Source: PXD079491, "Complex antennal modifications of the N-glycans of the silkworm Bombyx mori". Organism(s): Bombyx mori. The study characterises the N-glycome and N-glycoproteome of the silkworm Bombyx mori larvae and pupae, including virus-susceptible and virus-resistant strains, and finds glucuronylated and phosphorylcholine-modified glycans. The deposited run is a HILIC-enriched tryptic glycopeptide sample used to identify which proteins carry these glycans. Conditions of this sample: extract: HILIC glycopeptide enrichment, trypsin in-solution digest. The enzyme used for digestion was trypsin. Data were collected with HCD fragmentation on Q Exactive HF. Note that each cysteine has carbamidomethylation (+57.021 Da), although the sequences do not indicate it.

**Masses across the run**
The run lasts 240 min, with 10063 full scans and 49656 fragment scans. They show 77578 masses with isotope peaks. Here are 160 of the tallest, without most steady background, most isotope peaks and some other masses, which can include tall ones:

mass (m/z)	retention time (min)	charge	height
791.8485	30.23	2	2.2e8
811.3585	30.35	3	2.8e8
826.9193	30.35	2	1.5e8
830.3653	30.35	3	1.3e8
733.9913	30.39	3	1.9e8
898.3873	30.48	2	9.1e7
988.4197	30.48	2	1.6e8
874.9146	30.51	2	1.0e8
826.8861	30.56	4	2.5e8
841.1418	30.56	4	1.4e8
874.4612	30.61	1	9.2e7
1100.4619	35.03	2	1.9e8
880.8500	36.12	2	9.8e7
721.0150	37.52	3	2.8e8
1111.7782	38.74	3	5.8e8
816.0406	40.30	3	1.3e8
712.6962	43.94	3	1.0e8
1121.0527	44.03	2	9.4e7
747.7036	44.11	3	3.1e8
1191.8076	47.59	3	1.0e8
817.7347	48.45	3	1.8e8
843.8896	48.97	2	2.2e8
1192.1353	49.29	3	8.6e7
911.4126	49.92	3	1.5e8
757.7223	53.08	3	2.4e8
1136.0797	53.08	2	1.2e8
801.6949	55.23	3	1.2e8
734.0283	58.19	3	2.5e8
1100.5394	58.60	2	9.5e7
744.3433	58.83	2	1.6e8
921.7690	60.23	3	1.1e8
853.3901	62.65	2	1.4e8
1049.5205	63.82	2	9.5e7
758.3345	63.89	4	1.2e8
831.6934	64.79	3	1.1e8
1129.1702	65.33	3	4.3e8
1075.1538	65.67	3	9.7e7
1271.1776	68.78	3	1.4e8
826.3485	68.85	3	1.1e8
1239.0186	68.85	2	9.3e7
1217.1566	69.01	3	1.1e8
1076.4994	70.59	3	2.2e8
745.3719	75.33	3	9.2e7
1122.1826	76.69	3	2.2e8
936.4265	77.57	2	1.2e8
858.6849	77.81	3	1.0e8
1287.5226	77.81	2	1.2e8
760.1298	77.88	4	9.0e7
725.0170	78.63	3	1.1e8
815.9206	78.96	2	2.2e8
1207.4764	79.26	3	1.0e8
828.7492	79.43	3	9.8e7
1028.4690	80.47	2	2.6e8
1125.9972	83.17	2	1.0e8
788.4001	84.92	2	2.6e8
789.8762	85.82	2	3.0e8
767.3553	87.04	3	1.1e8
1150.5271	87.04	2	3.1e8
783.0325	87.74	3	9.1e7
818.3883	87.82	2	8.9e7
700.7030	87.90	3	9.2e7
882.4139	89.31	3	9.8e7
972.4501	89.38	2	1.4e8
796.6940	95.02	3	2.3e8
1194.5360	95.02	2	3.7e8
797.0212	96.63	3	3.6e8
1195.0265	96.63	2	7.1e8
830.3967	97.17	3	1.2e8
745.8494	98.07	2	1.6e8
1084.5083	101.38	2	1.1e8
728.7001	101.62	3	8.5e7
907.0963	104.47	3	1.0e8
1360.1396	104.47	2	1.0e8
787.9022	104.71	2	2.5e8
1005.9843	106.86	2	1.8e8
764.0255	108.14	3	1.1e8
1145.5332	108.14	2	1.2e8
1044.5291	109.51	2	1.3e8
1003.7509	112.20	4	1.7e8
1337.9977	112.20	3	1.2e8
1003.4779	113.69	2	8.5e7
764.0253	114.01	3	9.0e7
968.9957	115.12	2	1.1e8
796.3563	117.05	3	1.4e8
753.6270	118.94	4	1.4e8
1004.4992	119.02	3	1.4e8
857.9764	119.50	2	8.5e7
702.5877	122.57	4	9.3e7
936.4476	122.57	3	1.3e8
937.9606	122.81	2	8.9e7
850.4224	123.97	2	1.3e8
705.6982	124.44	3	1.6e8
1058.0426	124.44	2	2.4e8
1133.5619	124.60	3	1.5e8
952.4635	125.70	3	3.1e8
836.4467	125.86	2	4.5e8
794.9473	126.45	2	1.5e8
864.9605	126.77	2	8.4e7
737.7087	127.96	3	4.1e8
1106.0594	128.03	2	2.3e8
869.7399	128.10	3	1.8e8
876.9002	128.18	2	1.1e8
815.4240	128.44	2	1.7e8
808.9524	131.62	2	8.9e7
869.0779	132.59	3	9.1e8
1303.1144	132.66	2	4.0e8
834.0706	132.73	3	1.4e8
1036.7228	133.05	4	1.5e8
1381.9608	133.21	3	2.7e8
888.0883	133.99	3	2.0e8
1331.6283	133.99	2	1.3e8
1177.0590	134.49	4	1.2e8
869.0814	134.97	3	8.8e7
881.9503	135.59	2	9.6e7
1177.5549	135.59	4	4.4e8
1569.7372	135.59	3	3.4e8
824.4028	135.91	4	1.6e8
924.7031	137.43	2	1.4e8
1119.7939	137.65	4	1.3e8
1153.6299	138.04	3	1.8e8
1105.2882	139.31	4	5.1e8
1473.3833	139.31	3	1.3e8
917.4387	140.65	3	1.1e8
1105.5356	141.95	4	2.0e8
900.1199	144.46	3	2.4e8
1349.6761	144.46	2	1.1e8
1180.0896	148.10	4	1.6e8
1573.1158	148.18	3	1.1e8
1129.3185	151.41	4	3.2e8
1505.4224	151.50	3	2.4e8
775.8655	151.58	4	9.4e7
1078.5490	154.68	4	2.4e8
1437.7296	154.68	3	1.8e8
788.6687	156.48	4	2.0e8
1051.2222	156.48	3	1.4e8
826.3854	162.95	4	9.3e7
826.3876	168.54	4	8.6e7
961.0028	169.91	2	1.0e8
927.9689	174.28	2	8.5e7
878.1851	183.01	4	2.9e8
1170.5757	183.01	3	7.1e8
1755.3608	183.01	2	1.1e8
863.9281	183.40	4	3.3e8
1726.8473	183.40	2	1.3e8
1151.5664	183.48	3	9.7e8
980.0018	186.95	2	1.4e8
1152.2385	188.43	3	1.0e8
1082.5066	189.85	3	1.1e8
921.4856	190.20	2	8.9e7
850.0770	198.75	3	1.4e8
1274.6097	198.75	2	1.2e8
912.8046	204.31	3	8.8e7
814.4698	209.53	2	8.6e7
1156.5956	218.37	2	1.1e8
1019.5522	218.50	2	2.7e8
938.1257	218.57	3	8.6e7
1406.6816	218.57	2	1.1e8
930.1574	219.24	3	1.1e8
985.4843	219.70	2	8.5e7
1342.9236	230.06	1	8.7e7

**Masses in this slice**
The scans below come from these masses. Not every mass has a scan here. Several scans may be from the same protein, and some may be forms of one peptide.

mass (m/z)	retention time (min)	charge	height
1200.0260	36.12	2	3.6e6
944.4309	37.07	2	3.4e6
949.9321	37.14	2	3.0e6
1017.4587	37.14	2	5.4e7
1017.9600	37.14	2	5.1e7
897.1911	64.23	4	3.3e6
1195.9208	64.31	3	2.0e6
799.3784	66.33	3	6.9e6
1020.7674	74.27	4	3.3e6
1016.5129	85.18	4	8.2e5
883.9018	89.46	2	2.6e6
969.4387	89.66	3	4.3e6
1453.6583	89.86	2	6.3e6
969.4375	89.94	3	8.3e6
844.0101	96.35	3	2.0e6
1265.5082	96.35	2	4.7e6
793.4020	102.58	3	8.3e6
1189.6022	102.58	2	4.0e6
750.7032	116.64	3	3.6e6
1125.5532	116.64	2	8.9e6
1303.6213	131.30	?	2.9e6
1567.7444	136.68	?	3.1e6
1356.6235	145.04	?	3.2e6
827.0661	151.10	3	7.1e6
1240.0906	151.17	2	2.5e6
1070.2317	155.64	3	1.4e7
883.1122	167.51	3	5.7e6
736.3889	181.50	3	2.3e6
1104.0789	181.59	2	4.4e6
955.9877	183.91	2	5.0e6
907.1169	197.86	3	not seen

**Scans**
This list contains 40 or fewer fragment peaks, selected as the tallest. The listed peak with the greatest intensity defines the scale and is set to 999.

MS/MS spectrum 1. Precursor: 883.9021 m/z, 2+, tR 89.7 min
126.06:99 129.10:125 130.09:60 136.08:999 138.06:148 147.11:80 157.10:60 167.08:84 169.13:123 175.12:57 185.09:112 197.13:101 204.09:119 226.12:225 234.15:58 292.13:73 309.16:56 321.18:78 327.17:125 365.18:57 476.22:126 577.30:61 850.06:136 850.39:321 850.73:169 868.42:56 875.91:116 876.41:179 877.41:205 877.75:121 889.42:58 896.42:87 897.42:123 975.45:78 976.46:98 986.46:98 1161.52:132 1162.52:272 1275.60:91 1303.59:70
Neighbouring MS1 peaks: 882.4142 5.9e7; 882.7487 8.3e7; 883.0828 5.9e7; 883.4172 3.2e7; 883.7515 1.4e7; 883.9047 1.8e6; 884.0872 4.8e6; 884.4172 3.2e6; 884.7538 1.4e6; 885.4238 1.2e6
Leading candidate: YSNVDTTDEGAIYYR (low)
From: Nidogen (100286769, A0A8R2G7Q2), if the peptide is right
Ion assignments: [(175.12, "y1"), (986.46, "y8"), (1303.59, "y11"), (136.08, "Y immonium")]

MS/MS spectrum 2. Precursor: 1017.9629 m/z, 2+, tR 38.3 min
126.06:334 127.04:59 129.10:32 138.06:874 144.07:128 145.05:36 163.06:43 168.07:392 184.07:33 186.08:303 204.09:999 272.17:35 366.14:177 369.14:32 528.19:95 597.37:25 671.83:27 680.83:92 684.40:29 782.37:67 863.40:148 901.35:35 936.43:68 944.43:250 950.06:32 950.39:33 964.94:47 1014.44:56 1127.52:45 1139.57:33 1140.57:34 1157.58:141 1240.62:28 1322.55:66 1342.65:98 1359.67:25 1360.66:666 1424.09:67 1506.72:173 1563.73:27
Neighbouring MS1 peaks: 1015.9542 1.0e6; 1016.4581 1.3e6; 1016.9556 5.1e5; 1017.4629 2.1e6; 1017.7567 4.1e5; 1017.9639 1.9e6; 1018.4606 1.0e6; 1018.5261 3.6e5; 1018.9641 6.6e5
Leading candidate: ETN(HexNAc2Hex2Fuc1)ESHILSK selected as M+1 (high)
From: Nidogen (100286769, A0A8R2G7Q2)
Ion assignments: [(597.37, "y5"), (684.40, "y6"), (129.10, "y1-H2O"), (138.06, "ox HexNAc fragment"), (144.07, "ox HexNAc fragment"), (168.07, "ox HexNAc-2H2O"), (186.08, "ox HexNAc-H2O"), (204.09, "ox HexNAc"), (366.14, "ox HexHexNAc"), (528.19, "ox Hex2HexNAc"), (680.83, "Y1++"), (782.37, "Y2++"), (863.40, "Y3++"), (944.43, "Y4++"), (1157.58, "Y0"), (1360.66, "Y1"), (1506.72, "Y1+Fuc"), (1563.73, "Y2")]

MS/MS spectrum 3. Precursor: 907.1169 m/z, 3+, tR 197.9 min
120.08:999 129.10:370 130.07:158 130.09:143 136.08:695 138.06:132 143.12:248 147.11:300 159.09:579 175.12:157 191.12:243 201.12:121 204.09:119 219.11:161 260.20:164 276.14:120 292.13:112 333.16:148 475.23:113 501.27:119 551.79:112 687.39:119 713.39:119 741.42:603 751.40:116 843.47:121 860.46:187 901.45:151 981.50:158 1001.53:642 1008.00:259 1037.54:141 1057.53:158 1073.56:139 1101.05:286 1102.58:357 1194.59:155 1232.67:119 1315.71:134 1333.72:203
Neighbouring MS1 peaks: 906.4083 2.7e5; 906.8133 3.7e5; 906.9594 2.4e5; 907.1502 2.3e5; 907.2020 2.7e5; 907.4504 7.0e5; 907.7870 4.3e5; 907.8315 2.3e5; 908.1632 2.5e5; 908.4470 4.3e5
Leading candidate: AFNWSVFADYADETCKQELLAIK (high)
From: Ran-specific GTPase-activating protein (732903, Q1HQ76)
Ion assignments: [(147.11, "y1"), (260.20, "y2"), (1008.00, "y17++"), (1057.53, "y18++"), (1101.05, "y19++"), (219.11, "b2"), (333.16, "b3"), (129.10, "y1-H2O"), (130.09, "y1-NH3"), (1315.71, "y11-NH3"), (191.12, "a2"), (120.08, "F immonium"), (136.08, "Y immonium"), (159.09, "W immonium")]

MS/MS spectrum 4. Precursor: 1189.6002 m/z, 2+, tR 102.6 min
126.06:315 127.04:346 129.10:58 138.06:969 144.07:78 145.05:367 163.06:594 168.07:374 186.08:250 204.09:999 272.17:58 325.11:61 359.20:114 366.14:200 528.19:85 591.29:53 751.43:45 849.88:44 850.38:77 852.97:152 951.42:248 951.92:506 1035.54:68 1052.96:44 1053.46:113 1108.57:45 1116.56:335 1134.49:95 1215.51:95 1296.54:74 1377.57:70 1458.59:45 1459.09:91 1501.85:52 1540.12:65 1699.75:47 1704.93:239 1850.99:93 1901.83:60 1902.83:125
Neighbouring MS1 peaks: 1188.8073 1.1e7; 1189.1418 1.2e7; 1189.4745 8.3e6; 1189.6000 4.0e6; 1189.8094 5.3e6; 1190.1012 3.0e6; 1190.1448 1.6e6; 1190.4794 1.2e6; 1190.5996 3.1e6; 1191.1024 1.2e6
Leading candidate: unidentified

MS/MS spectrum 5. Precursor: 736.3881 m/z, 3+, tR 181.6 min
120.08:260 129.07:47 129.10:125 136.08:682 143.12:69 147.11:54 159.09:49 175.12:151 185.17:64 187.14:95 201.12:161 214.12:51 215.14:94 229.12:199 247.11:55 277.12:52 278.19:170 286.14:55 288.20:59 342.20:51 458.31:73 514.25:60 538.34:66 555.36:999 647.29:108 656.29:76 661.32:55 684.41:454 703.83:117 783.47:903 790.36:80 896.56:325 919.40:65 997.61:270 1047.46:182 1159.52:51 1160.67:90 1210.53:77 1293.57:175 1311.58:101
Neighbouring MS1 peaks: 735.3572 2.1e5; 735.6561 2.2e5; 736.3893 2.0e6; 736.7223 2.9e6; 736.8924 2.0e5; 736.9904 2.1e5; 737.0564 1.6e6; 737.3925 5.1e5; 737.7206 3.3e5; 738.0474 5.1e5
Leading candidate: LDIGDFEEQYTIVEPGLIR (very high)
From: Nidogen (100286769, A0A8R2G7Q2)
Ion assignments: [(175.12, "y1"), (288.20, "y2"), (458.31, "y4"), (555.36, "y5"), (278.19, "y5++"), (684.41, "y6"), (783.47, "y7"), (896.56, "y8"), (997.61, "y9"), (1160.67, "y10"), (229.12, "b2"), (342.20, "b3"), (514.25, "b5"), (661.32, "b6"), (790.36, "b7"), (919.40, "b8"), (1047.46, "b9"), (1210.53, "b10"), (1311.58, "b11"), (538.34, "y5-NH3"), (1293.57, "b11-H2O"), (201.12, "a2"), (187.14, "int(TI-CO)"), (215.14, "int(TI)"), (277.12, "int(FE)"), (286.14, "int(DIG)"), (120.08, "F immonium"), (136.08, "Y immonium")]

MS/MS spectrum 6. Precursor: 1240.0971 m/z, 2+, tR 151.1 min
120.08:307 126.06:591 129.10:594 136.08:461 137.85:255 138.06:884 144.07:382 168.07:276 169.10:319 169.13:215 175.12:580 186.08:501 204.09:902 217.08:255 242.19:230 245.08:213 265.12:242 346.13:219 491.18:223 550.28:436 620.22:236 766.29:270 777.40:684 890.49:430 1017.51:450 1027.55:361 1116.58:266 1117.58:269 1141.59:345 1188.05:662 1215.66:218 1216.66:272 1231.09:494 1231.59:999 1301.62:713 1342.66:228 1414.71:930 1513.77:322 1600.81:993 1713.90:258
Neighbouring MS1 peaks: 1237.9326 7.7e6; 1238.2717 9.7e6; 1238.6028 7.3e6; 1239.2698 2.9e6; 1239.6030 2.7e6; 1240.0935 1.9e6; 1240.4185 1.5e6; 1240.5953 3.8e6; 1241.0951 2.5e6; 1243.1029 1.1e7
Leading candidate: EYTDEQISVLCNHLNINNFR (very high)
From: Sulfotransferase domain-containing protein (A0A8R2C802)
Ion assignments: [(175.12, "y1"), (550.28, "y4"), (777.40, "y6"), (890.49, "y7"), (1027.55, "y8"), (1141.59, "y9"), (1301.62, "y10"), (1414.71, "y11"), (1513.77, "y12"), (1600.81, "y13"), (1713.90, "y14"), (766.29, "b6"), (491.18, "b4-H2O"), (620.22, "b5-H2O"), (265.12, "a2"), (1231.09, "precursor-H2O++"), (1231.59, "precursor-NH3++"), (217.08, "int(TD)"), (245.08, "int(DE)"), (346.13, "int(TDE)"), (120.08, "F immonium"), (136.08, "Y immonium")]

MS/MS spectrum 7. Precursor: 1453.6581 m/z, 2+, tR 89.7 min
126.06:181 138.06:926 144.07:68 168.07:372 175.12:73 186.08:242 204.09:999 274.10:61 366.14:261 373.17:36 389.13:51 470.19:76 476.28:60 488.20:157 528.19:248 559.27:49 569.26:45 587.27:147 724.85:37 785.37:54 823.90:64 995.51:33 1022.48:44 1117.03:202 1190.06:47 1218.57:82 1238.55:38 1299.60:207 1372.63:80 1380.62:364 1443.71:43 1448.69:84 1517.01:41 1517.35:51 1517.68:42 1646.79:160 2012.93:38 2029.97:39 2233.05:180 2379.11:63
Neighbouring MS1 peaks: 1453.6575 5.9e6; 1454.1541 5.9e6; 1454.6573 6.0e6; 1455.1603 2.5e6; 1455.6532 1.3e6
Leading candidate: VDTGDVPTPITDNN(HexNAc2Hex2Fuc1)DTSIR (high)
From: Nidogen (100286769, A0A8R2G7Q2)
Ion assignments: [(175.12, "y1"), (476.28, "y4"), (1443.71, "y13"), (373.17, "b4"), (488.20, "b5"), (587.27, "b6"), (785.37, "b8"), (995.51, "b10"), (470.19, "b5-H2O"), (569.26, "b6-H2O"), (559.27, "a6"), (138.06, "ox HexNAc fragment"), (144.07, "ox HexNAc fragment"), (168.07, "ox HexNAc-2H2O"), (186.08, "ox HexNAc-H2O"), (204.09, "ox HexNAc"), (366.14, "ox HexHexNAc"), (528.19, "ox Hex2HexNAc"), (1117.03, "Y1++"), (1190.06, "Y1+Fuc++"), (1218.57, "Y2++"), (1299.60, "Y3++"), (1380.62, "Y4++"), (2029.97, "Y0"), (2233.05, "Y1"), (2379.11, "Y1+Fuc"), (274.10, "int(DTG)"), (389.13, "int(DTGD)")]

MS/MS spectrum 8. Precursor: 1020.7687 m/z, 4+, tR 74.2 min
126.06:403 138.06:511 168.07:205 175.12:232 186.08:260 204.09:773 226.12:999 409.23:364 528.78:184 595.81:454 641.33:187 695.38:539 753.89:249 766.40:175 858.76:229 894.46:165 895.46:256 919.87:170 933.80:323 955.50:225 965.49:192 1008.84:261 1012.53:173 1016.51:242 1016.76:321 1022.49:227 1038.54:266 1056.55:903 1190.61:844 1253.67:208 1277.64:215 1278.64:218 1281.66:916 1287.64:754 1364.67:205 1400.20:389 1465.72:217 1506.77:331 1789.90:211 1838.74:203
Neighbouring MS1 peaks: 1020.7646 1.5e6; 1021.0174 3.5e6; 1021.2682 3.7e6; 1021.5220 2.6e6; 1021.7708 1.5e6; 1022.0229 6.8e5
Leading candidate: QRPLAEPYTPQPQPQTQTQTPVQTSSPGAAQTQQPHR (high)
From: Protein CASC3 (A0A8R2HSE3)
Ion assignments: [(175.12, "y1"), (409.23, "y3"), (766.40, "y6"), (894.46, "y7"), (965.49, "y8"), (1190.61, "y11"), (595.81, "y11++"), (1277.64, "y12"), (1364.67, "y13"), (1465.72, "y14"), (1789.90, "y17"), (895.46, "y17++"), (1287.64, "y24++"), (858.76, "y24+++"), (1400.20, "y26++"), (933.80, "y26+++"), (1008.84, "y28+++"), (695.38, "b6"), (955.50, "b8"), (1056.55, "b9"), (528.78, "b9++"), (1281.66, "b11"), (641.33, "b11++"), (1506.77, "b13"), (753.89, "b13++"), (1278.64, "y24-H2O++"), (1038.54, "b9-H2O"), (1253.67, "a11"), (1016.51, "precursor-NH3++++"), (226.12, "int(PQ)"), (1016.76, "precursor-NH3++++ isotope")]

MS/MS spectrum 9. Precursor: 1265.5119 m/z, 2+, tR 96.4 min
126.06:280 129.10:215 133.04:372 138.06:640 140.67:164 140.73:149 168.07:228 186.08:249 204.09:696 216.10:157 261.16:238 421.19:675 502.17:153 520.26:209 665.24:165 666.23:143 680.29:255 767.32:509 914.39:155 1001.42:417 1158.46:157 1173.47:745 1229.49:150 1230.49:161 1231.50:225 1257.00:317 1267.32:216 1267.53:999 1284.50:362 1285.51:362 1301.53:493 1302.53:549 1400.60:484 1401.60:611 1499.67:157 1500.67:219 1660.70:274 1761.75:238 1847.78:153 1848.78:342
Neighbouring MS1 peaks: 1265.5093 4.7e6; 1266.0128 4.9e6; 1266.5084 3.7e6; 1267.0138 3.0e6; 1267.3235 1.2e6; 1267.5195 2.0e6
Leading candidate: NTCGSYSTCVVQGDSFSCVCNK (very high)
From: Nidogen (100286769, A0A8R2G7Q2)
Ion assignments: [(261.16, "y2"), (421.19, "y3"), (520.26, "y4"), (680.29, "y5"), (767.32, "y6"), (914.39, "y7"), (1001.42, "y8"), (1173.47, "y10"), (1301.53, "y11"), (1400.60, "y12"), (1499.67, "y13"), (1847.78, "y16"), (216.10, "b2"), (1229.49, "b11"), (129.10, "y1-H2O"), (1284.50, "y11-NH3"), (502.17, "b5-H2O"), (665.24, "b6-H2O"), (1257.00, "precursor-NH3++"), (133.04, "C(cam) immonium"), (1230.49, "b11 isotope"), (1231.50, "b11 2nd isotope"), (1285.51, "y11-NH3 isotope"), (1302.53, "y11 isotope"), (1401.60, "y12 isotope"), (1500.67, "y13 isotope")]

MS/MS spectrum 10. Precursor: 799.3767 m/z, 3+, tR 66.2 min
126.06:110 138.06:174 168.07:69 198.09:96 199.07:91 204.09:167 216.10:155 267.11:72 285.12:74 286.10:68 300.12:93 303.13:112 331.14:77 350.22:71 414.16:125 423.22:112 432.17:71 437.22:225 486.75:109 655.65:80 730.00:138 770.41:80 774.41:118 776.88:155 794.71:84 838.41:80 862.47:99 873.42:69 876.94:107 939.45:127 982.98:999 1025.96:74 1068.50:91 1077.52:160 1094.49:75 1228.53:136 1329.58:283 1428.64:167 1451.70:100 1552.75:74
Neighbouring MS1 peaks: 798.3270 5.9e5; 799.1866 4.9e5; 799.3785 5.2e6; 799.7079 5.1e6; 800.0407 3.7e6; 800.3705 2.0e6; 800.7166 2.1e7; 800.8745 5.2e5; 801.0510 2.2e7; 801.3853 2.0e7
Leading candidate: ESSQPDSLTSSSISTDSRPSEAK (high)
From: Protein CASC3 (A0A8R2HSE3)
Ion assignments: [(774.41, "y7"), (1077.52, "y10"), (1451.70, "y14"), (1552.75, "y15"), (776.88, "y15++"), (876.94, "y17++"), (982.98, "y19++"), (432.17, "b4"), (199.07, "b2-H2O"), (286.10, "b3-H2O"), (414.16, "b4-H2O"), (198.09, "int(SQ-H2O)"), (216.10, "int(SQ)"), (285.12, "int(SSQ-H2O)"), (300.12, "int(PDS)"), (303.13, "int(SSQ)")]

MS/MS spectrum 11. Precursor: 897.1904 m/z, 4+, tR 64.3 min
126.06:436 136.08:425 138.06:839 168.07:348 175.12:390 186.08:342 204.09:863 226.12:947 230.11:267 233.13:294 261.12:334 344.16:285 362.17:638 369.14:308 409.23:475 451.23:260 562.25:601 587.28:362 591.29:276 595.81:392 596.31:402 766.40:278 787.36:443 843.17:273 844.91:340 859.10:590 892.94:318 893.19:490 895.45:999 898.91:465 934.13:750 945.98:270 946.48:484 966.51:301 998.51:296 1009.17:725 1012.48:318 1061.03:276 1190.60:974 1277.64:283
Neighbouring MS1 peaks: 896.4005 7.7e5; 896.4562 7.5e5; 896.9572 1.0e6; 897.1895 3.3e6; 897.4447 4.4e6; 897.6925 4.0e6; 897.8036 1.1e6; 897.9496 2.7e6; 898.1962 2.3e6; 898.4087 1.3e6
Against scan 8, this peptide measures about 494.31 Da lighter. Shared peaks include scan 8's y1, y3, y6, y11, y11++, y12 and y17++. Shifted by that mass: that scan's b11 to 787.36 (b7 here), b13 to 1012.48 (b9 here).
Leading candidate: AEPYTPQPQPQTQTQTPVQTSSPGAAQTQQPHR (high)
From: Protein CASC3 (A0A8R2HSE3)
Ion assignments: [(175.12, "y1"), (409.23, "y3"), (766.40, "y6"), (1190.60, "y11"), (595.81, "y11++"), (1277.64, "y12"), (895.45, "y17++"), (945.98, "y18++"), (562.25, "b5"), (787.36, "b7"), (1012.48, "b9"), (892.94, "precursor-NH3++++"), (226.12, "int(PGA)"), (344.16, "int(PYT-H2O)"), (362.17, "int(PYT)"), (451.23, "int(PQPQ)"), (587.28, "int(PYTPQ)"), (136.08, "Y immonium"), (596.31, "y11++ isotope"), (893.19, "precursor-NH3++++ isotope"), (946.48, "y18++ isotope")]

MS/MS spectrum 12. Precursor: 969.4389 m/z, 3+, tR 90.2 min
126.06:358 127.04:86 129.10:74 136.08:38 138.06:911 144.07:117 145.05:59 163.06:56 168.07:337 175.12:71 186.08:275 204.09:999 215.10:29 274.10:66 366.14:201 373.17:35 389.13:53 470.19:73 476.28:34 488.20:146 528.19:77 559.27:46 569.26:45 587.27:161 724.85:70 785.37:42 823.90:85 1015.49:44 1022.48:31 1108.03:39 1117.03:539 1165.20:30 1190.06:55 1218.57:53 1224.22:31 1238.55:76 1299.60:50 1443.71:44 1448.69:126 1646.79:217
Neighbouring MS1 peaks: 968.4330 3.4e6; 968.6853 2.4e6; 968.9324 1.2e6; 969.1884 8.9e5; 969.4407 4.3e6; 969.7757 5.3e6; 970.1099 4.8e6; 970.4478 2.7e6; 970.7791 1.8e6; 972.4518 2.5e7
Leading candidate: VDTGDVPTPITDNN(HexNAc2Hex2Fuc1)DTSIR (high)
From: Nidogen (100286769, A0A8R2G7Q2)
Ion assignments: [(175.12, "y1"), (476.28, "y4"), (1443.71, "y13"), (215.10, "b2"), (373.17, "b4"), (488.20, "b5"), (587.27, "b6"), (785.37, "b8"), (470.19, "b5-H2O"), (569.26, "b6-H2O"), (559.27, "a6"), (138.06, "ox HexNAc fragment"), (144.07, "ox HexNAc fragment"), (168.07, "ox HexNAc-2H2O"), (186.08, "ox HexNAc-H2O"), (204.09, "ox HexNAc"), (366.14, "ox HexHexNAc"), (528.19, "ox Hex2HexNAc"), (1015.49, "Y0++"), (1117.03, "Y1++"), (1190.06, "Y1+Fuc++"), (1218.57, "Y2++"), (1299.60, "Y3++"), (274.10, "int(DTG)"), (389.13, "int(DTGD)")]

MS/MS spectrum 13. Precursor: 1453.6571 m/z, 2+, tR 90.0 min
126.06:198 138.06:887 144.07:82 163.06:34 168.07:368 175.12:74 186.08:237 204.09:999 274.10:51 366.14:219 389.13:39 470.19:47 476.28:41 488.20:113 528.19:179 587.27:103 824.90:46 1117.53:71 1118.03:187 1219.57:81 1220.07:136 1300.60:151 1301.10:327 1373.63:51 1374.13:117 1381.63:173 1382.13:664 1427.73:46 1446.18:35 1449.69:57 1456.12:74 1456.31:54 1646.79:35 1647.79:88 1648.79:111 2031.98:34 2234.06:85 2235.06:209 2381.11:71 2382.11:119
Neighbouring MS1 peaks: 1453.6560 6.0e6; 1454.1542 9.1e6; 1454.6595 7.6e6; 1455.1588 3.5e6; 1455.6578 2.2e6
Leading candidate: not identified

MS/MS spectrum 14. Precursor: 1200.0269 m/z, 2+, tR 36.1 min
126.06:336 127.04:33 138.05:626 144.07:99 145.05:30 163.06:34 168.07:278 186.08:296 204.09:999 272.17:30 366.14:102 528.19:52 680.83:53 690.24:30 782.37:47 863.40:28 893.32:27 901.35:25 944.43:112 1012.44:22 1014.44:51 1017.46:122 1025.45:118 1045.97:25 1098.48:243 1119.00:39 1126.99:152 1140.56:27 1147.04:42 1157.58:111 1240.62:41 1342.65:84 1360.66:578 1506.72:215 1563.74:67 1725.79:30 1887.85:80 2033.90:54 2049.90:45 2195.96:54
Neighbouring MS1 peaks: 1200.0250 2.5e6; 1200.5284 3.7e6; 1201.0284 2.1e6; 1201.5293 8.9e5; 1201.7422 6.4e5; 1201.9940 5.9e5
Leading candidate: no confident match

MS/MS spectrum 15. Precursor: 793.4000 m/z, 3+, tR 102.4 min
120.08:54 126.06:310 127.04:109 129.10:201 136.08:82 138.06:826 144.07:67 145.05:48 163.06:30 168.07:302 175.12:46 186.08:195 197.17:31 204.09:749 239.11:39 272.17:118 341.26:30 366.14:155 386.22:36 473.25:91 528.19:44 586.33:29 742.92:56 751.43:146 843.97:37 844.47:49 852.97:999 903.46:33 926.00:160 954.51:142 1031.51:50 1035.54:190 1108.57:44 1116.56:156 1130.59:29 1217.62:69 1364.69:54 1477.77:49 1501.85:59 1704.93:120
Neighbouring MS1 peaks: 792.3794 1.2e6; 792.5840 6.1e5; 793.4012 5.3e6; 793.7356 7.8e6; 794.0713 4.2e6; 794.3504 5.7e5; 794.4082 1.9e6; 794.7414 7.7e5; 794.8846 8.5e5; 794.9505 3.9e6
Leading candidate: KVLFSVQN(HexNAc2Hex2Fuc1)ISNPR (high)
From: Nidogen (100286769, A0A8R2G7Q2)
Ion assignments: [(175.12, "y1"), (272.17, "y2"), (386.22, "y3"), (473.25, "y4"), (586.33, "y5"), (341.26, "b3"), (138.06, "ox HexNAc fragment"), (144.07, "ox HexNAc fragment"), (168.07, "ox HexNAc-2H2O"), (186.08, "ox HexNAc-H2O"), (204.09, "ox HexNAc"), (366.14, "ox HexHexNAc"), (528.19, "ox Hex2HexNAc"), (751.43, "Y0++"), (852.97, "Y1++"), (926.00, "Y1+Fuc++"), (954.51, "Y2++"), (1035.54, "Y3++"), (1116.56, "Y4++"), (1501.85, "Y0"), (1704.93, "Y1"), (120.08, "F immonium")]

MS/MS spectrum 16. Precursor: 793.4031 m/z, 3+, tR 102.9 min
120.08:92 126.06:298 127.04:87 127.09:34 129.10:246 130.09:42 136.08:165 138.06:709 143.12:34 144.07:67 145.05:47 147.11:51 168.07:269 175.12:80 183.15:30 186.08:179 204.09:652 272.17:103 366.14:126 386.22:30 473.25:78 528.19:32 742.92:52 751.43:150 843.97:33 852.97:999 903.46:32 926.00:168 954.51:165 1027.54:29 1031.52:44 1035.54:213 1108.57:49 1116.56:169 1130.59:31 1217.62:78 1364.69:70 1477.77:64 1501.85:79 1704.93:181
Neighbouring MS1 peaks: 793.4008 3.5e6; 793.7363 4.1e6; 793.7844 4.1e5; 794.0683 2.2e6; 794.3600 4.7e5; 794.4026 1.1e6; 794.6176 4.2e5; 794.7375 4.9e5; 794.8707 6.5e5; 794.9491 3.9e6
Leading candidate: KVLFSVQNISNPR with an N-glycan of about 876 Da, composition not settled (high)
From: Nidogen (100286769, A0A8R2G7Q2)
Ion assignments: [(175.12, "y1"), (272.17, "y2"), (386.22, "y3"), (473.25, "y4"), (138.06, "ox HexNAc fragment"), (144.07, "ox HexNAc fragment"), (168.07, "ox HexNAc-2H2O"), (186.08, "ox HexNAc-H2O"), (204.09, "ox HexNAc"), (366.14, "ox HexHexNAc"), (528.19, "ox Hex2HexNAc"), (751.43, "Y0++"), (852.97, "Y1++"), (926.00, "Y1+Fuc++"), (954.51, "Y2++"), (1027.54, "Y2+Fuc++"), (1035.54, "Y3++"), (1116.56, "Y4++"), (1501.85, "Y0"), (1704.93, "Y1"), (120.08, "F immonium")]

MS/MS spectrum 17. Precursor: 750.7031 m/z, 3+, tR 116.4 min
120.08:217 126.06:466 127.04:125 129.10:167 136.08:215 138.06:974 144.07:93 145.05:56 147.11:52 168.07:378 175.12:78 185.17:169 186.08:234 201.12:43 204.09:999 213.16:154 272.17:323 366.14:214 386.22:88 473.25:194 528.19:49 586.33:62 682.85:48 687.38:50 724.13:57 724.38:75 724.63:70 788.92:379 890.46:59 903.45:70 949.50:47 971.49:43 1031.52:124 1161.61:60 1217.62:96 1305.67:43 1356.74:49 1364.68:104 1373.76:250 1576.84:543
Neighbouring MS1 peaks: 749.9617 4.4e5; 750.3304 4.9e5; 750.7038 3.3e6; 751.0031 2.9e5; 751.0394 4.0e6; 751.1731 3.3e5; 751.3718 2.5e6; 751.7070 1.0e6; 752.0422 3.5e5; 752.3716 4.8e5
Leading candidate: VLFSVQNISNPR carrying about 876 Da of N-glycan of unsettled composition (high)
From: Nidogen (100286769, A0A8R2G7Q2)
Ion assignments: [(175.12, "y1"), (272.17, "y2"), (386.22, "y3"), (473.25, "y4"), (586.33, "y5"), (1161.61, "y10"), (213.16, "b2"), (185.17, "a2"), (138.06, "ox HexNAc fragment"), (144.07, "ox HexNAc fragment"), (168.07, "ox HexNAc-2H2O"), (186.08, "ox HexNAc-H2O"), (204.09, "ox HexNAc"), (366.14, "ox HexHexNAc"), (528.19, "ox Hex2HexNAc"), (687.38, "Y0++"), (788.92, "Y1++"), (890.46, "Y2++"), (971.49, "Y3++"), (1373.76, "Y0"), (1576.84, "Y1"), (201.12, "int(IS)"), (120.08, "F immonium")]

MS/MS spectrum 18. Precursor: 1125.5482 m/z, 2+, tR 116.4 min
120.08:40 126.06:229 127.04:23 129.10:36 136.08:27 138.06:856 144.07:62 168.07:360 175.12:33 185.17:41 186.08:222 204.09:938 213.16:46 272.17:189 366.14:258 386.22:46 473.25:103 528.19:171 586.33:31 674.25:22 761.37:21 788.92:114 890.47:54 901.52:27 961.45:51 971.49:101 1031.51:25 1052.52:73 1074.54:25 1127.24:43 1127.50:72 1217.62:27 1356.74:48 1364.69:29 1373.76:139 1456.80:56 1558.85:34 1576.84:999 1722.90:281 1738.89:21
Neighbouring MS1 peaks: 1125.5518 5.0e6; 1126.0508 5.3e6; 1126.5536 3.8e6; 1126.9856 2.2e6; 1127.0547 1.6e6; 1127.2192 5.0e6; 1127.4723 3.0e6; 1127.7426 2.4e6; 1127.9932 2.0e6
Leading candidate: VLFSVQN(HexNAc2Hex2Fuc1)ISNPR (high)
From: Nidogen (100286769, A0A8R2G7Q2)
Ion assignments: [(175.12, "y1"), (272.17, "y2"), (386.22, "y3"), (473.25, "y4"), (586.33, "y5"), (213.16, "b2"), (901.52, "b8"), (185.17, "a2"), (138.06, "ox HexNAc fragment"), (144.07, "ox HexNAc fragment"), (168.07, "ox HexNAc-2H2O"), (186.08, "ox HexNAc-H2O"), (204.09, "ox HexNAc"), (366.14, "ox HexHexNAc"), (528.19, "ox Hex2HexNAc"), (788.92, "Y1++"), (890.47, "Y2++"), (971.49, "Y3++"), (1052.52, "Y4++"), (1373.76, "Y0"), (1576.84, "Y1"), (1722.90, "Y1+Fuc"), (120.08, "F immonium")]

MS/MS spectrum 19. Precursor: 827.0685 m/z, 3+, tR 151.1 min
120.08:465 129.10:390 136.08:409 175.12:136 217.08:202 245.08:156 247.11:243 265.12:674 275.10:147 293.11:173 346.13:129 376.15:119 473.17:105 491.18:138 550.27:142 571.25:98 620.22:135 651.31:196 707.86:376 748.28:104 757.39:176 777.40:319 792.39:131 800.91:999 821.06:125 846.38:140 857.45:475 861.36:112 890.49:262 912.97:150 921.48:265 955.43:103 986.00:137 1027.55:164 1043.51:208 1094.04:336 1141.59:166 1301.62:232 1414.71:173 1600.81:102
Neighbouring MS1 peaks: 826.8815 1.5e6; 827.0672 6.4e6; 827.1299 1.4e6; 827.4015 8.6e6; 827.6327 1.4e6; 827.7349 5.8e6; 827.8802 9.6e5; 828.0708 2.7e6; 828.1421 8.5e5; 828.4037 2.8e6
The same neutral mass as scan 6, in a different charge state and at about the same time. Recurring here: that scan's y4, y6, y7, y8, y9, y10, y11 and y13.
Leading candidate: EYTDEQISVLCNHLNINNFR (very high)
From: Sulfotransferase domain-containing protein (A0A8R2C802)
Ion assignments: [(175.12, "y1"), (550.27, "y4"), (777.40, "y6"), (890.49, "y7"), (1027.55, "y8"), (1141.59, "y9"), (1301.62, "y10"), (651.31, "y10++"), (1414.71, "y11"), (707.86, "y11++"), (757.39, "y12++"), (1600.81, "y13"), (800.91, "y13++"), (857.45, "y14++"), (921.48, "y15++"), (986.00, "y16++"), (1043.51, "y17++"), (1094.04, "y18++"), (293.11, "b2"), (792.39, "y13-NH3++"), (912.97, "y15-NH3++"), (275.10, "b2-H2O"), (376.15, "b3-H2O"), (491.18, "b4-H2O"), (620.22, "b5-H2O"), (748.28, "b6-H2O"), (861.36, "b7-H2O"), (265.12, "a2"), (821.06, "precursor-H2O+++"), (217.08, "int(TD)"), (245.08, "int(DE)"), (346.13, "int(TDE)"), (120.08, "F immonium"), (136.08, "Y immonium")]

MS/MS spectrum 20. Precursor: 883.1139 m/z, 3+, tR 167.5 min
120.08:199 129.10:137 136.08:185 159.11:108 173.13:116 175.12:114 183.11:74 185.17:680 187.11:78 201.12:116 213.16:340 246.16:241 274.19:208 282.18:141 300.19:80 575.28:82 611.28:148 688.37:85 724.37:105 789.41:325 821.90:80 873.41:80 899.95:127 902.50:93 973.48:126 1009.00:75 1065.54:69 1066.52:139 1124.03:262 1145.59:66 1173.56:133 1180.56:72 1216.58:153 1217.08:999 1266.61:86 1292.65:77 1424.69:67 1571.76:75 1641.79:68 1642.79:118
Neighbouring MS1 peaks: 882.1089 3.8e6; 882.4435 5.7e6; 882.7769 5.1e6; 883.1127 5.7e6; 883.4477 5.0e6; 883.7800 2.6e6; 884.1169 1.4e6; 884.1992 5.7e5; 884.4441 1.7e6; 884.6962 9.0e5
Leading candidate: VTVNQEYLGHDVFDQITLDADVR (high)
From: Nidogen (100286769, A0A8R2G7Q2)
Ion assignments: [(175.12, "y1"), (274.19, "y2"), (575.28, "y5"), (688.37, "y6"), (789.41, "y7"), (902.50, "y8"), (1145.59, "y10"), (1292.65, "y11"), (201.12, "b2"), (300.19, "b3"), (873.41, "b15++"), (183.11, "b2-H2O"), (282.18, "b3-H2O"), (173.13, "a2"), (120.08, "F immonium"), (136.08, "Y immonium")]

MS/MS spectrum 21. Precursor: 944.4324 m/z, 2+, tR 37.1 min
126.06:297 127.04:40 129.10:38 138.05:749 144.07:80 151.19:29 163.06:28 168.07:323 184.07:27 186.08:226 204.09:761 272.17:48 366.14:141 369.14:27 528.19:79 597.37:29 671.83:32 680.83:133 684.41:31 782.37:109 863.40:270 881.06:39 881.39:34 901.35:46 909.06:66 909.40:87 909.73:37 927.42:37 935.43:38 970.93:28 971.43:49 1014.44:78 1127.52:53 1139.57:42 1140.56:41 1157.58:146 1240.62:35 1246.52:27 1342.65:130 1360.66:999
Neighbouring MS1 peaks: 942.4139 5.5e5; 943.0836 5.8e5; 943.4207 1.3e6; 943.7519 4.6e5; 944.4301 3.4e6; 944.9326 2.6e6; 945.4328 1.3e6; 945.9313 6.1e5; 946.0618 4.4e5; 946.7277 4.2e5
Leading candidate: ETNESHILSK, glycosylated (about 730 Da of glycan, composition uncertain) (high)
From: Nidogen (100286769, A0A8R2G7Q2)
Ion assignments: [(597.37, "y5"), (684.41, "y6"), (129.10, "y1-H2O"), (138.05, "ox HexNAc fragment"), (144.07, "ox HexNAc fragment"), (168.07, "ox HexNAc-2H2O"), (186.08, "ox HexNAc-H2O"), (204.09, "ox HexNAc"), (366.14, "ox HexHexNAc"), (528.19, "ox Hex2HexNAc"), (680.83, "Y1++"), (782.37, "Y2++"), (863.40, "Y3++"), (1157.58, "Y0"), (1360.66, "Y1")]

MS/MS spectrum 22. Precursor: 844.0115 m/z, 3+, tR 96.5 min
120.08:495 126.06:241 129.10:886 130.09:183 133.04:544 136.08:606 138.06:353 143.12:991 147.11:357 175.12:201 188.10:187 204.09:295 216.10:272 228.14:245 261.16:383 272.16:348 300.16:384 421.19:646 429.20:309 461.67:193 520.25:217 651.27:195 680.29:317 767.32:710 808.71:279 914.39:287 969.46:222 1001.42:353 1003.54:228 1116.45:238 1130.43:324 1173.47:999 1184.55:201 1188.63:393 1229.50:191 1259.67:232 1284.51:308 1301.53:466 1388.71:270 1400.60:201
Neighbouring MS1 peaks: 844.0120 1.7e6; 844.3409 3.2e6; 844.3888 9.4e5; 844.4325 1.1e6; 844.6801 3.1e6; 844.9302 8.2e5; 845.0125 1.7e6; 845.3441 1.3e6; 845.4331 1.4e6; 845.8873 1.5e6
The same neutral mass as scan 9, at another charge and at about the same time. Recurring here: that scan's y4, y5, y6, y7, y8, y10, y11 and y12.
Leading candidate: NTCGSYSTCVVQGDSFSCVCNK (very high)
From: Nidogen (100286769, A0A8R2G7Q2)
Ion assignments: [(147.11, "y1"), (261.16, "y2"), (421.19, "y3"), (520.25, "y4"), (680.29, "y5"), (767.32, "y6"), (914.39, "y7"), (1001.42, "y8"), (1116.45, "y9"), (1173.47, "y10"), (1301.53, "y11"), (651.27, "y11++"), (1400.60, "y12"), (216.10, "b2"), (1130.43, "b10"), (1229.50, "b11"), (129.10, "y1-H2O"), (130.09, "y1-NH3"), (1284.51, "y11-NH3"), (188.10, "a2"), (228.14, "int(VQ)"), (120.08, "F immonium"), (133.04, "C(cam) immonium"), (136.08, "Y immonium")]

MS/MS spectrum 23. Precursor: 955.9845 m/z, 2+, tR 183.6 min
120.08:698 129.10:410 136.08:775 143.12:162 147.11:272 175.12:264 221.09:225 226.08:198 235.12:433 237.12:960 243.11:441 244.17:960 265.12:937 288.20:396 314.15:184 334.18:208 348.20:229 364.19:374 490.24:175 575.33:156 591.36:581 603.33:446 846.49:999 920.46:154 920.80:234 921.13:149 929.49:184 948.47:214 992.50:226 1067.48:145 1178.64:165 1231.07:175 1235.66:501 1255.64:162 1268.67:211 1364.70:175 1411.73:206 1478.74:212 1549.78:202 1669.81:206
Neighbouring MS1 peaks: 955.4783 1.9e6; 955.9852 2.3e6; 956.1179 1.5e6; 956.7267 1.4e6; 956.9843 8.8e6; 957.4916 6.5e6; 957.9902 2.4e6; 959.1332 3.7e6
Leading candidate: NQASVGVYELEWQFIK (high)
From: Uncharacterized protein (101736170, A0A8R1WL11)
Ion assignments: [(147.11, "y1"), (1255.64, "y9"), (1411.73, "y11"), (243.11, "b2"), (314.15, "b3"), (129.10, "y1-H2O"), (226.08, "b2-NH3"), (120.08, "F immonium"), (136.08, "Y immonium")]

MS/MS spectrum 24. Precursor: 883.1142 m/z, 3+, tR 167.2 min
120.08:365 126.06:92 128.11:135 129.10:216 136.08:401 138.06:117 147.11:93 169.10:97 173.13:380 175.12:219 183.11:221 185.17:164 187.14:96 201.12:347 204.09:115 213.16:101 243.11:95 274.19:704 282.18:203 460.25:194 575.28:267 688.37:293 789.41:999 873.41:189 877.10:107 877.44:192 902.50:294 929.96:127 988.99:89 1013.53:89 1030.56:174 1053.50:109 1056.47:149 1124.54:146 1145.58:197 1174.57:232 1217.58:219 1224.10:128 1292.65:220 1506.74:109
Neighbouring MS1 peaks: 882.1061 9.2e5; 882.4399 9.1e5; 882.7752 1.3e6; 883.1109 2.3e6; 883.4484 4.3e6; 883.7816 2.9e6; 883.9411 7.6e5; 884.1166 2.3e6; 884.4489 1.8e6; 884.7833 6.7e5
Same precursor as scan 20 and at about the same time. Shared peaks include scan 20's y1, y2, y5, y6, y7, y8, y10 and y11.
Leading candidate: VTVNQEYLGHDVFDQITLDADVR (very high)
From: Nidogen (100286769, A0A8R2G7Q2)
Ion assignments: [(175.12, "y1"), (274.19, "y2"), (460.25, "y4"), (575.28, "y5"), (688.37, "y6"), (789.41, "y7"), (902.50, "y8"), (1030.56, "y9"), (1145.58, "y10"), (1292.65, "y11"), (1506.74, "y13"), (988.99, "y17++"), (1174.57, "y20++"), (1224.10, "y21++"), (201.12, "b2"), (873.41, "b15++"), (929.96, "b16++"), (1013.53, "y9-NH3"), (183.11, "b2-H2O"), (282.18, "b3-H2O"), (1124.54, "b10-NH3"), (173.13, "a2"), (877.10, "precursor-H2O+++"), (877.44, "precursor-NH3+++"), (243.11, "int(NQ)"), (120.08, "F immonium"), (136.08, "Y immonium")]

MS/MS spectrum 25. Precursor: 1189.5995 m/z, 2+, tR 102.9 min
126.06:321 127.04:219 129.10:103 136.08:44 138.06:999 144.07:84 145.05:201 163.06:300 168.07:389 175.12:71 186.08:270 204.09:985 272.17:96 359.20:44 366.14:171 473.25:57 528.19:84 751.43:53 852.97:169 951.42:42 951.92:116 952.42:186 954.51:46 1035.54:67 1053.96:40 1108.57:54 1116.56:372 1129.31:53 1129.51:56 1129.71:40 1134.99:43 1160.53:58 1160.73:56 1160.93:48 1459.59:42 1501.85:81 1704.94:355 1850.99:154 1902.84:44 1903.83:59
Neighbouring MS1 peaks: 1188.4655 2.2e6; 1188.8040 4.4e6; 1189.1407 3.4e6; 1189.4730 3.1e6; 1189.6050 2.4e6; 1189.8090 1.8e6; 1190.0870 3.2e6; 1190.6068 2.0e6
Leading candidate: KVLFSVQNISNPR, glycosylated (about 876 Da of glycan, composition uncertain) (high)
From: Nidogen (100286769, A0A8R2G7Q2)
Ion assignments: [(175.12, "y1"), (272.17, "y2"), (473.25, "y4"), (138.06, "ox HexNAc fragment"), (144.07, "ox HexNAc fragment"), (168.07, "ox HexNAc-2H2O"), (186.08, "ox HexNAc-H2O"), (204.09, "ox HexNAc"), (366.14, "ox HexHexNAc"), (528.19, "ox Hex2HexNAc"), (751.43, "Y0++"), (852.97, "Y1++"), (954.51, "Y2++"), (1035.54, "Y3++"), (1116.56, "Y4++"), (1501.85, "Y0"), (1704.94, "Y1"), (1850.99, "Y1+Fuc")]

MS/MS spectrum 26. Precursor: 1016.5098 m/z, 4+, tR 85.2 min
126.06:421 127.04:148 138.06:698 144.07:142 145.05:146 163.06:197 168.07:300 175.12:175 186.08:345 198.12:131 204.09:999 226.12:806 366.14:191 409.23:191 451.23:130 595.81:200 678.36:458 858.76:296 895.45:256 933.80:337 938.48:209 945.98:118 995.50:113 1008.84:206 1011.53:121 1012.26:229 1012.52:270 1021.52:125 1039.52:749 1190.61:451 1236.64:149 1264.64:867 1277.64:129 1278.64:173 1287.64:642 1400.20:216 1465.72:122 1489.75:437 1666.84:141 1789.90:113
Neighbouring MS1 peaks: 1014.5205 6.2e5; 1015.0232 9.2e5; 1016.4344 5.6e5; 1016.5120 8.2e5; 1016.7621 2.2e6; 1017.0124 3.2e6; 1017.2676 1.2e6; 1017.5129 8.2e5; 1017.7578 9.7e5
Compared with scan 8, this peptide measures about 17.04 Da lighter. Shared peaks include scan 8's y14, y17, y17++, y24++, y24+++, y26++, y26+++ and y28+++. Moved by the same mass: scan 8's b6 to 678.36, b8 to 938.48, b9 to 1039.52, b11 to 1264.64, b13 to 1489.75.
Leading candidate: (pyro)-QRPLAEPYTPQPQPQTQTQTPVQTSSPGAAQTQQPHR (high)
From: Protein CASC3 (A0A8R2HSE3)
Ion assignments: [(175.12, "y1"), (409.23, "y3"), (1190.61, "y11"), (595.81, "y11++"), (1277.64, "y12"), (1465.72, "y14"), (1789.90, "y17"), (895.45, "y17++"), (945.98, "y18++"), (1287.64, "y24++"), (858.76, "y24+++"), (1400.20, "y26++"), (933.80, "y26+++"), (1008.84, "y28+++"), (678.36, "b6"), (938.48, "b8"), (1039.52, "b9"), (1264.64, "b11"), (1489.75, "b13"), (1278.64, "y24-H2O++"), (1021.52, "b9-H2O"), (1011.53, "a9"), (1236.64, "a11"), (1012.26, "precursor-NH3++++"), (198.12, "int(PQ-CO)"), (226.12, "int(PQ)"), (451.23, "int(PQPQ)"), (1012.52, "precursor-NH3++++ isotope")]

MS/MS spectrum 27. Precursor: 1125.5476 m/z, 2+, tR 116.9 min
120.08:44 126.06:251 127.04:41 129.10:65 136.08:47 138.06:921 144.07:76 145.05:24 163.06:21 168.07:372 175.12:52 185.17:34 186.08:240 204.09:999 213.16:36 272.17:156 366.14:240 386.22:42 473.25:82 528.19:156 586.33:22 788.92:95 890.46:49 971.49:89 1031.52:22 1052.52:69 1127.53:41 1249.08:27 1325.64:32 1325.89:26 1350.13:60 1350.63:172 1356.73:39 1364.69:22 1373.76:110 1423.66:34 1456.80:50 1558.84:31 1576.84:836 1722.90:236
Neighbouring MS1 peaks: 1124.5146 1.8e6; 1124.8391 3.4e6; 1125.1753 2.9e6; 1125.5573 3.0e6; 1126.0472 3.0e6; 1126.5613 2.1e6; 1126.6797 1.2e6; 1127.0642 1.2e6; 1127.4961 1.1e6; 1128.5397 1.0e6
Leading candidate: VLFSVQN(HexNAc2Hex2Fuc1)ISNPR (high)
From: Nidogen (100286769, A0A8R2G7Q2)
Ion assignments: [(175.12, "y1"), (272.17, "y2"), (386.22, "y3"), (473.25, "y4"), (586.33, "y5"), (213.16, "b2"), (185.17, "a2"), (138.06, "ox HexNAc fragment"), (144.07, "ox HexNAc fragment"), (168.07, "ox HexNAc-2H2O"), (186.08, "ox HexNAc-H2O"), (204.09, "ox HexNAc"), (366.14, "ox HexHexNAc"), (528.19, "ox Hex2HexNAc"), (788.92, "Y1++"), (890.46, "Y2++"), (971.49, "Y3++"), (1052.52, "Y4++"), (1373.76, "Y0"), (1576.84, "Y1"), (1722.90, "Y1+Fuc"), (120.08, "F immonium")]

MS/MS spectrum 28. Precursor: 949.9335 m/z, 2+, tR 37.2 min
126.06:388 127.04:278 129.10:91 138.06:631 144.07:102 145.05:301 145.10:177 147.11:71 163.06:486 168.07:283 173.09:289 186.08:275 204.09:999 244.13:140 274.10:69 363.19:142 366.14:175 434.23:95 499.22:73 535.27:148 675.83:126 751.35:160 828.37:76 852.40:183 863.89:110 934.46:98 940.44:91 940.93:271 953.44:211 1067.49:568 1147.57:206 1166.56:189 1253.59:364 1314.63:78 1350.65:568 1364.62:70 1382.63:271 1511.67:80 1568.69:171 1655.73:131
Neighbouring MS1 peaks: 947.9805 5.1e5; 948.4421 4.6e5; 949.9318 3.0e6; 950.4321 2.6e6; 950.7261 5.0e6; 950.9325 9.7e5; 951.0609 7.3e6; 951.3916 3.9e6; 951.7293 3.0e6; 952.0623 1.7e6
Leading candidate: TAASGEESVNTTSETASEK (very high)
From: Protein CASC3 (A0A8R2HSE3)
Ion assignments: [(147.11, "y1"), (363.19, "y3"), (434.23, "y4"), (535.27, "y5"), (751.35, "y7"), (852.40, "y8"), (953.44, "y9"), (1067.49, "y10"), (1166.56, "y11"), (1253.59, "y12"), (1382.63, "y13"), (1511.67, "y14"), (1568.69, "y15"), (1655.73, "y16"), (828.37, "y16++"), (863.89, "y17++"), (173.09, "b2"), (244.13, "b3"), (129.10, "y1-H2O"), (1364.62, "y13-H2O"), (499.22, "b6-H2O"), (145.10, "a2"), (940.93, "precursor-H2O++"), (274.10, "int(SGE)")]

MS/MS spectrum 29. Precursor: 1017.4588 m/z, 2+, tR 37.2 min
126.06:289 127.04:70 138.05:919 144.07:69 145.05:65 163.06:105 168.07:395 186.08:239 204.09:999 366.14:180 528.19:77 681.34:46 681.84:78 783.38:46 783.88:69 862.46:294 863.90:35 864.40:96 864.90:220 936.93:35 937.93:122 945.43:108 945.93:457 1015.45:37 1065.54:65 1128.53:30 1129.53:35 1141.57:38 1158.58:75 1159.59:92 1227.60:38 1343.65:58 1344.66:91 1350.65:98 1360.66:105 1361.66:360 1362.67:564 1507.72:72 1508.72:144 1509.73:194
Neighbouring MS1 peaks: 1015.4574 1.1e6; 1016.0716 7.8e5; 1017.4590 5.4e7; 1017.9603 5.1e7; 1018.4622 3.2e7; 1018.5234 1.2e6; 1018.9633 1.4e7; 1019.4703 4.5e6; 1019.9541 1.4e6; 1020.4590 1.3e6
Leading candidate: no confident match

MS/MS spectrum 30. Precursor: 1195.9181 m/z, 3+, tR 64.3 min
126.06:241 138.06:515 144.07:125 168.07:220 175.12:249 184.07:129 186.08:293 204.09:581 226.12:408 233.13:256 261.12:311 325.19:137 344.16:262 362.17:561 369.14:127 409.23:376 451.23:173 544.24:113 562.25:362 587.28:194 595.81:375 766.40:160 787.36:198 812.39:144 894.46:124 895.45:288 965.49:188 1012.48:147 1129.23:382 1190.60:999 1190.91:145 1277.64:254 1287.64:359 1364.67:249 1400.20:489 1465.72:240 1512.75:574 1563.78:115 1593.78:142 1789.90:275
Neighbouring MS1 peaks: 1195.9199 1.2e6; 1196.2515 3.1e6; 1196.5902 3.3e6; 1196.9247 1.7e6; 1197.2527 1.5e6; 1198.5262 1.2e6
Same neutral mass as scan 11, in a different charge state and at about the same time. Recurring here: scan 11's b9, y1, y3, y6, y11, y11++, y12 and y17++.
Leading candidate: AEPYTPQPQPQTQTQTPVQTSSPGAAQTQQPHR (high)
From: Protein CASC3 (A0A8R2HSE3)
Ion assignments: [(175.12, "y1"), (409.23, "y3"), (766.40, "y6"), (894.46, "y7"), (965.49, "y8"), (1190.60, "y11"), (595.81, "y11++"), (1277.64, "y12"), (1364.67, "y13"), (1465.72, "y14"), (1593.78, "y15"), (1789.90, "y17"), (895.45, "y17++"), (1287.64, "y24++"), (1400.20, "y26++"), (1512.75, "y28++"), (1129.23, "y31+++"), (562.25, "b5"), (787.36, "b7"), (1012.48, "b9"), (544.24, "b5-H2O"), (226.12, "int(PQ)"), (233.13, "int(PY-CO)"), (261.12, "int(PY)"), (325.19, "int(PVQ)"), (344.16, "int(PYT-H2O)"), (362.17, "int(PYT)"), (451.23, "int(PQPQ)"), (587.28, "int(PYTPQ)")]

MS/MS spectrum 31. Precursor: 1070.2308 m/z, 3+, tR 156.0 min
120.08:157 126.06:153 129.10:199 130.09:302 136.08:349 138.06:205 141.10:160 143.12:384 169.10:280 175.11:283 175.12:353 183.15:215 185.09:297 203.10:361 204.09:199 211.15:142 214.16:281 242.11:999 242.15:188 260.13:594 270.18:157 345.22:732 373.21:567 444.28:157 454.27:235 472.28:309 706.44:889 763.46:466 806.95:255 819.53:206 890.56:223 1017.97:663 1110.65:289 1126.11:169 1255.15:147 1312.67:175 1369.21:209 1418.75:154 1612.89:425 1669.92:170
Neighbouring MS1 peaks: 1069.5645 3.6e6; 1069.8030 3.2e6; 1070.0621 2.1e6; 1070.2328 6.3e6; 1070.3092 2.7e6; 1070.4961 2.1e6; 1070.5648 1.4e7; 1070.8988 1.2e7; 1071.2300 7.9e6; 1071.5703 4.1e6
Leading candidate: no reliable match

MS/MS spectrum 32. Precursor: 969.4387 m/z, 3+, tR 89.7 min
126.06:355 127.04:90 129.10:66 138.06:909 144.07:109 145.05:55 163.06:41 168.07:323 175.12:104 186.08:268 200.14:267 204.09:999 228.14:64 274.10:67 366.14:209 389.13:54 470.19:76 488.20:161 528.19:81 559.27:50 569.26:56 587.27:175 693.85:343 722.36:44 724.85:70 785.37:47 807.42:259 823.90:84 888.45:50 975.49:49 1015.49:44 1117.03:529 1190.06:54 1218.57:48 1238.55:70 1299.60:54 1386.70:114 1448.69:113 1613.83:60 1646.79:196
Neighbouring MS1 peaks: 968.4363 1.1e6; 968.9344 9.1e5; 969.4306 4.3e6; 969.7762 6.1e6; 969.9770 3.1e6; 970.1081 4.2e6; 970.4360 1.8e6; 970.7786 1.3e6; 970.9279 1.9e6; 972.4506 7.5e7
Leading candidate: VDTGDVPTPITDNN(HexNAc2Hex2Fuc1)DTSIR (high)
From: Nidogen (100286769, A0A8R2G7Q2)
Ion assignments: [(175.12, "y1"), (722.36, "y13++"), (488.20, "b5"), (587.27, "b6"), (785.37, "b8"), (470.19, "b5-H2O"), (569.26, "b6-H2O"), (559.27, "a6"), (138.06, "ox HexNAc fragment"), (144.07, "ox HexNAc fragment"), (168.07, "ox HexNAc-2H2O"), (186.08, "ox HexNAc-H2O"), (204.09, "ox HexNAc"), (366.14, "ox HexHexNAc"), (528.19, "ox Hex2HexNAc"), (1015.49, "Y0++"), (1117.03, "Y1++"), (1190.06, "Y1+Fuc++"), (1218.57, "Y2++"), (1299.60, "Y3++"), (274.10, "int(DTG)"), (389.13, "int(DTGD)")]

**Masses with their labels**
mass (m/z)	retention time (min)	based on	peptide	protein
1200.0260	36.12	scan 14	not assigned	-
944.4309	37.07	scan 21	ETNESHILSK with an N-glycan of about 730 Da, composition not settled	Nidogen (A0A8R2G7Q2)
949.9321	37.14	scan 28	TAASGEESVNTTSETASEK	Protein CASC3 (A0A8R2HSE3)
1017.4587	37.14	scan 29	not assigned	-
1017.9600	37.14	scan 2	ETN(HexNAc2Hex2Fuc1)ESHILSK selected as M+1	Nidogen (A0A8R2G7Q2)
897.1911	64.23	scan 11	AEPYTPQPQPQTQTQTPVQTSSPGAAQTQQPHR	Protein CASC3 (A0A8R2HSE3)
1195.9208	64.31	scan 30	AEPYTPQPQPQTQTQTPVQTSSPGAAQTQQPHR	Protein CASC3 (A0A8R2HSE3)
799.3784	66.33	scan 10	ESSQPDSLTSSSISTDSRPSEAK	Protein CASC3 (A0A8R2HSE3)
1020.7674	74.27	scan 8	QRPLAEPYTPQPQPQTQTQTPVQTSSPGAAQTQQPHR	Protein CASC3 (A0A8R2HSE3)
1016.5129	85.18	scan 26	(pyro)-QRPLAEPYTPQPQPQTQTQTPVQTSSPGAAQTQQPHR	Protein CASC3 (A0A8R2HSE3)
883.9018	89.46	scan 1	YSNVDTTDEGAIYYR (uncertain)	Nidogen (A0A8R2G7Q2), if the peptide is right
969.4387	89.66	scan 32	VDTGDVPTPITDNN(HexNAc2Hex2Fuc1)DTSIR	Nidogen (A0A8R2G7Q2)
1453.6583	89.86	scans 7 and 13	VDTGDVPTPITDNN(HexNAc2Hex2Fuc1)DTSIR	Nidogen (A0A8R2G7Q2)
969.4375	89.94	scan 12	VDTGDVPTPITDNN(HexNAc2Hex2Fuc1)DTSIR	Nidogen (A0A8R2G7Q2)
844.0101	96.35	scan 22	NTCGSYSTCVVQGDSFSCVCNK	Nidogen (A0A8R2G7Q2)
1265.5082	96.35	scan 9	NTCGSYSTCVVQGDSFSCVCNK	Nidogen (A0A8R2G7Q2)
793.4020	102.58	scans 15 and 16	KVLFSVQN(HexNAc2Hex2Fuc1)ISNPR	Nidogen (A0A8R2G7Q2)
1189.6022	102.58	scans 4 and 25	KVLFSVQNISNPR, glycosylated (about 876 Da of glycan, composition uncertain)	Nidogen (A0A8R2G7Q2)
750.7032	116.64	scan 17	VLFSVQNISNPR with an N-glycan of about 876 Da, composition not settled	Nidogen (A0A8R2G7Q2)
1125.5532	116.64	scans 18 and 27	VLFSVQN(HexNAc2Hex2Fuc1)ISNPR	Nidogen (A0A8R2G7Q2)
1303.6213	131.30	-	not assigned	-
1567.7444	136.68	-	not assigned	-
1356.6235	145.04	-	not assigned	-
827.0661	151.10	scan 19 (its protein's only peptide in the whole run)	EYTDEQISVLCNHLNINNFR	Sulfotransferase domain-containing protein (A0A8R2C802) (rests on one peptide)
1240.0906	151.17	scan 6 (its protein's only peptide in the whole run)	EYTDEQISVLCNHLNINNFR	Sulfotransferase domain-containing protein (A0A8R2C802) (rests on one peptide)
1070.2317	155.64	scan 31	not assigned	-
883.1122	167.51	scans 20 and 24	VTVNQEYLGHDVFDQITLDADVR	Nidogen (A0A8R2G7Q2)
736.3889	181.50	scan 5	LDIGDFEEQYTIVEPGLIR	Nidogen (A0A8R2G7Q2)
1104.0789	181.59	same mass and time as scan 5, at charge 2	LDIGDFEEQYTIVEPGLIR	Nidogen (A0A8R2G7Q2)
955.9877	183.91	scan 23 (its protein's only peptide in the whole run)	NQASVGVYELEWQFIK	Uncharacterized protein (A0A8R1WL11) (rests on one peptide)
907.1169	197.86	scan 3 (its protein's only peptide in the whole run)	AFNWSVFADYADETCKQELLAIK	Ran-specific GTPase-activating protein (Q1HQ76) (rests on one peptide)

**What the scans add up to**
- Scans 2, 5, 7, 9, 12, 15, 16, 17, 18, 20, 21, 22, 24, 25, 27 and 32: 7 peptides of Nidogen (100286769, A0A8R2G7Q2). These scans cover residues 108-117, 403-425, 437-455, 537-558, 719-737 and 1109-1121 of its 1299 residues. Scan 1 may belong here too.
- Scans 8, 10, 11, 26, 28 and 30: 4 peptides of Protein CASC3 (A0A8R2HSE3). These scans cover residues 86-104, 375-411 and 631-653 of its 671 residues.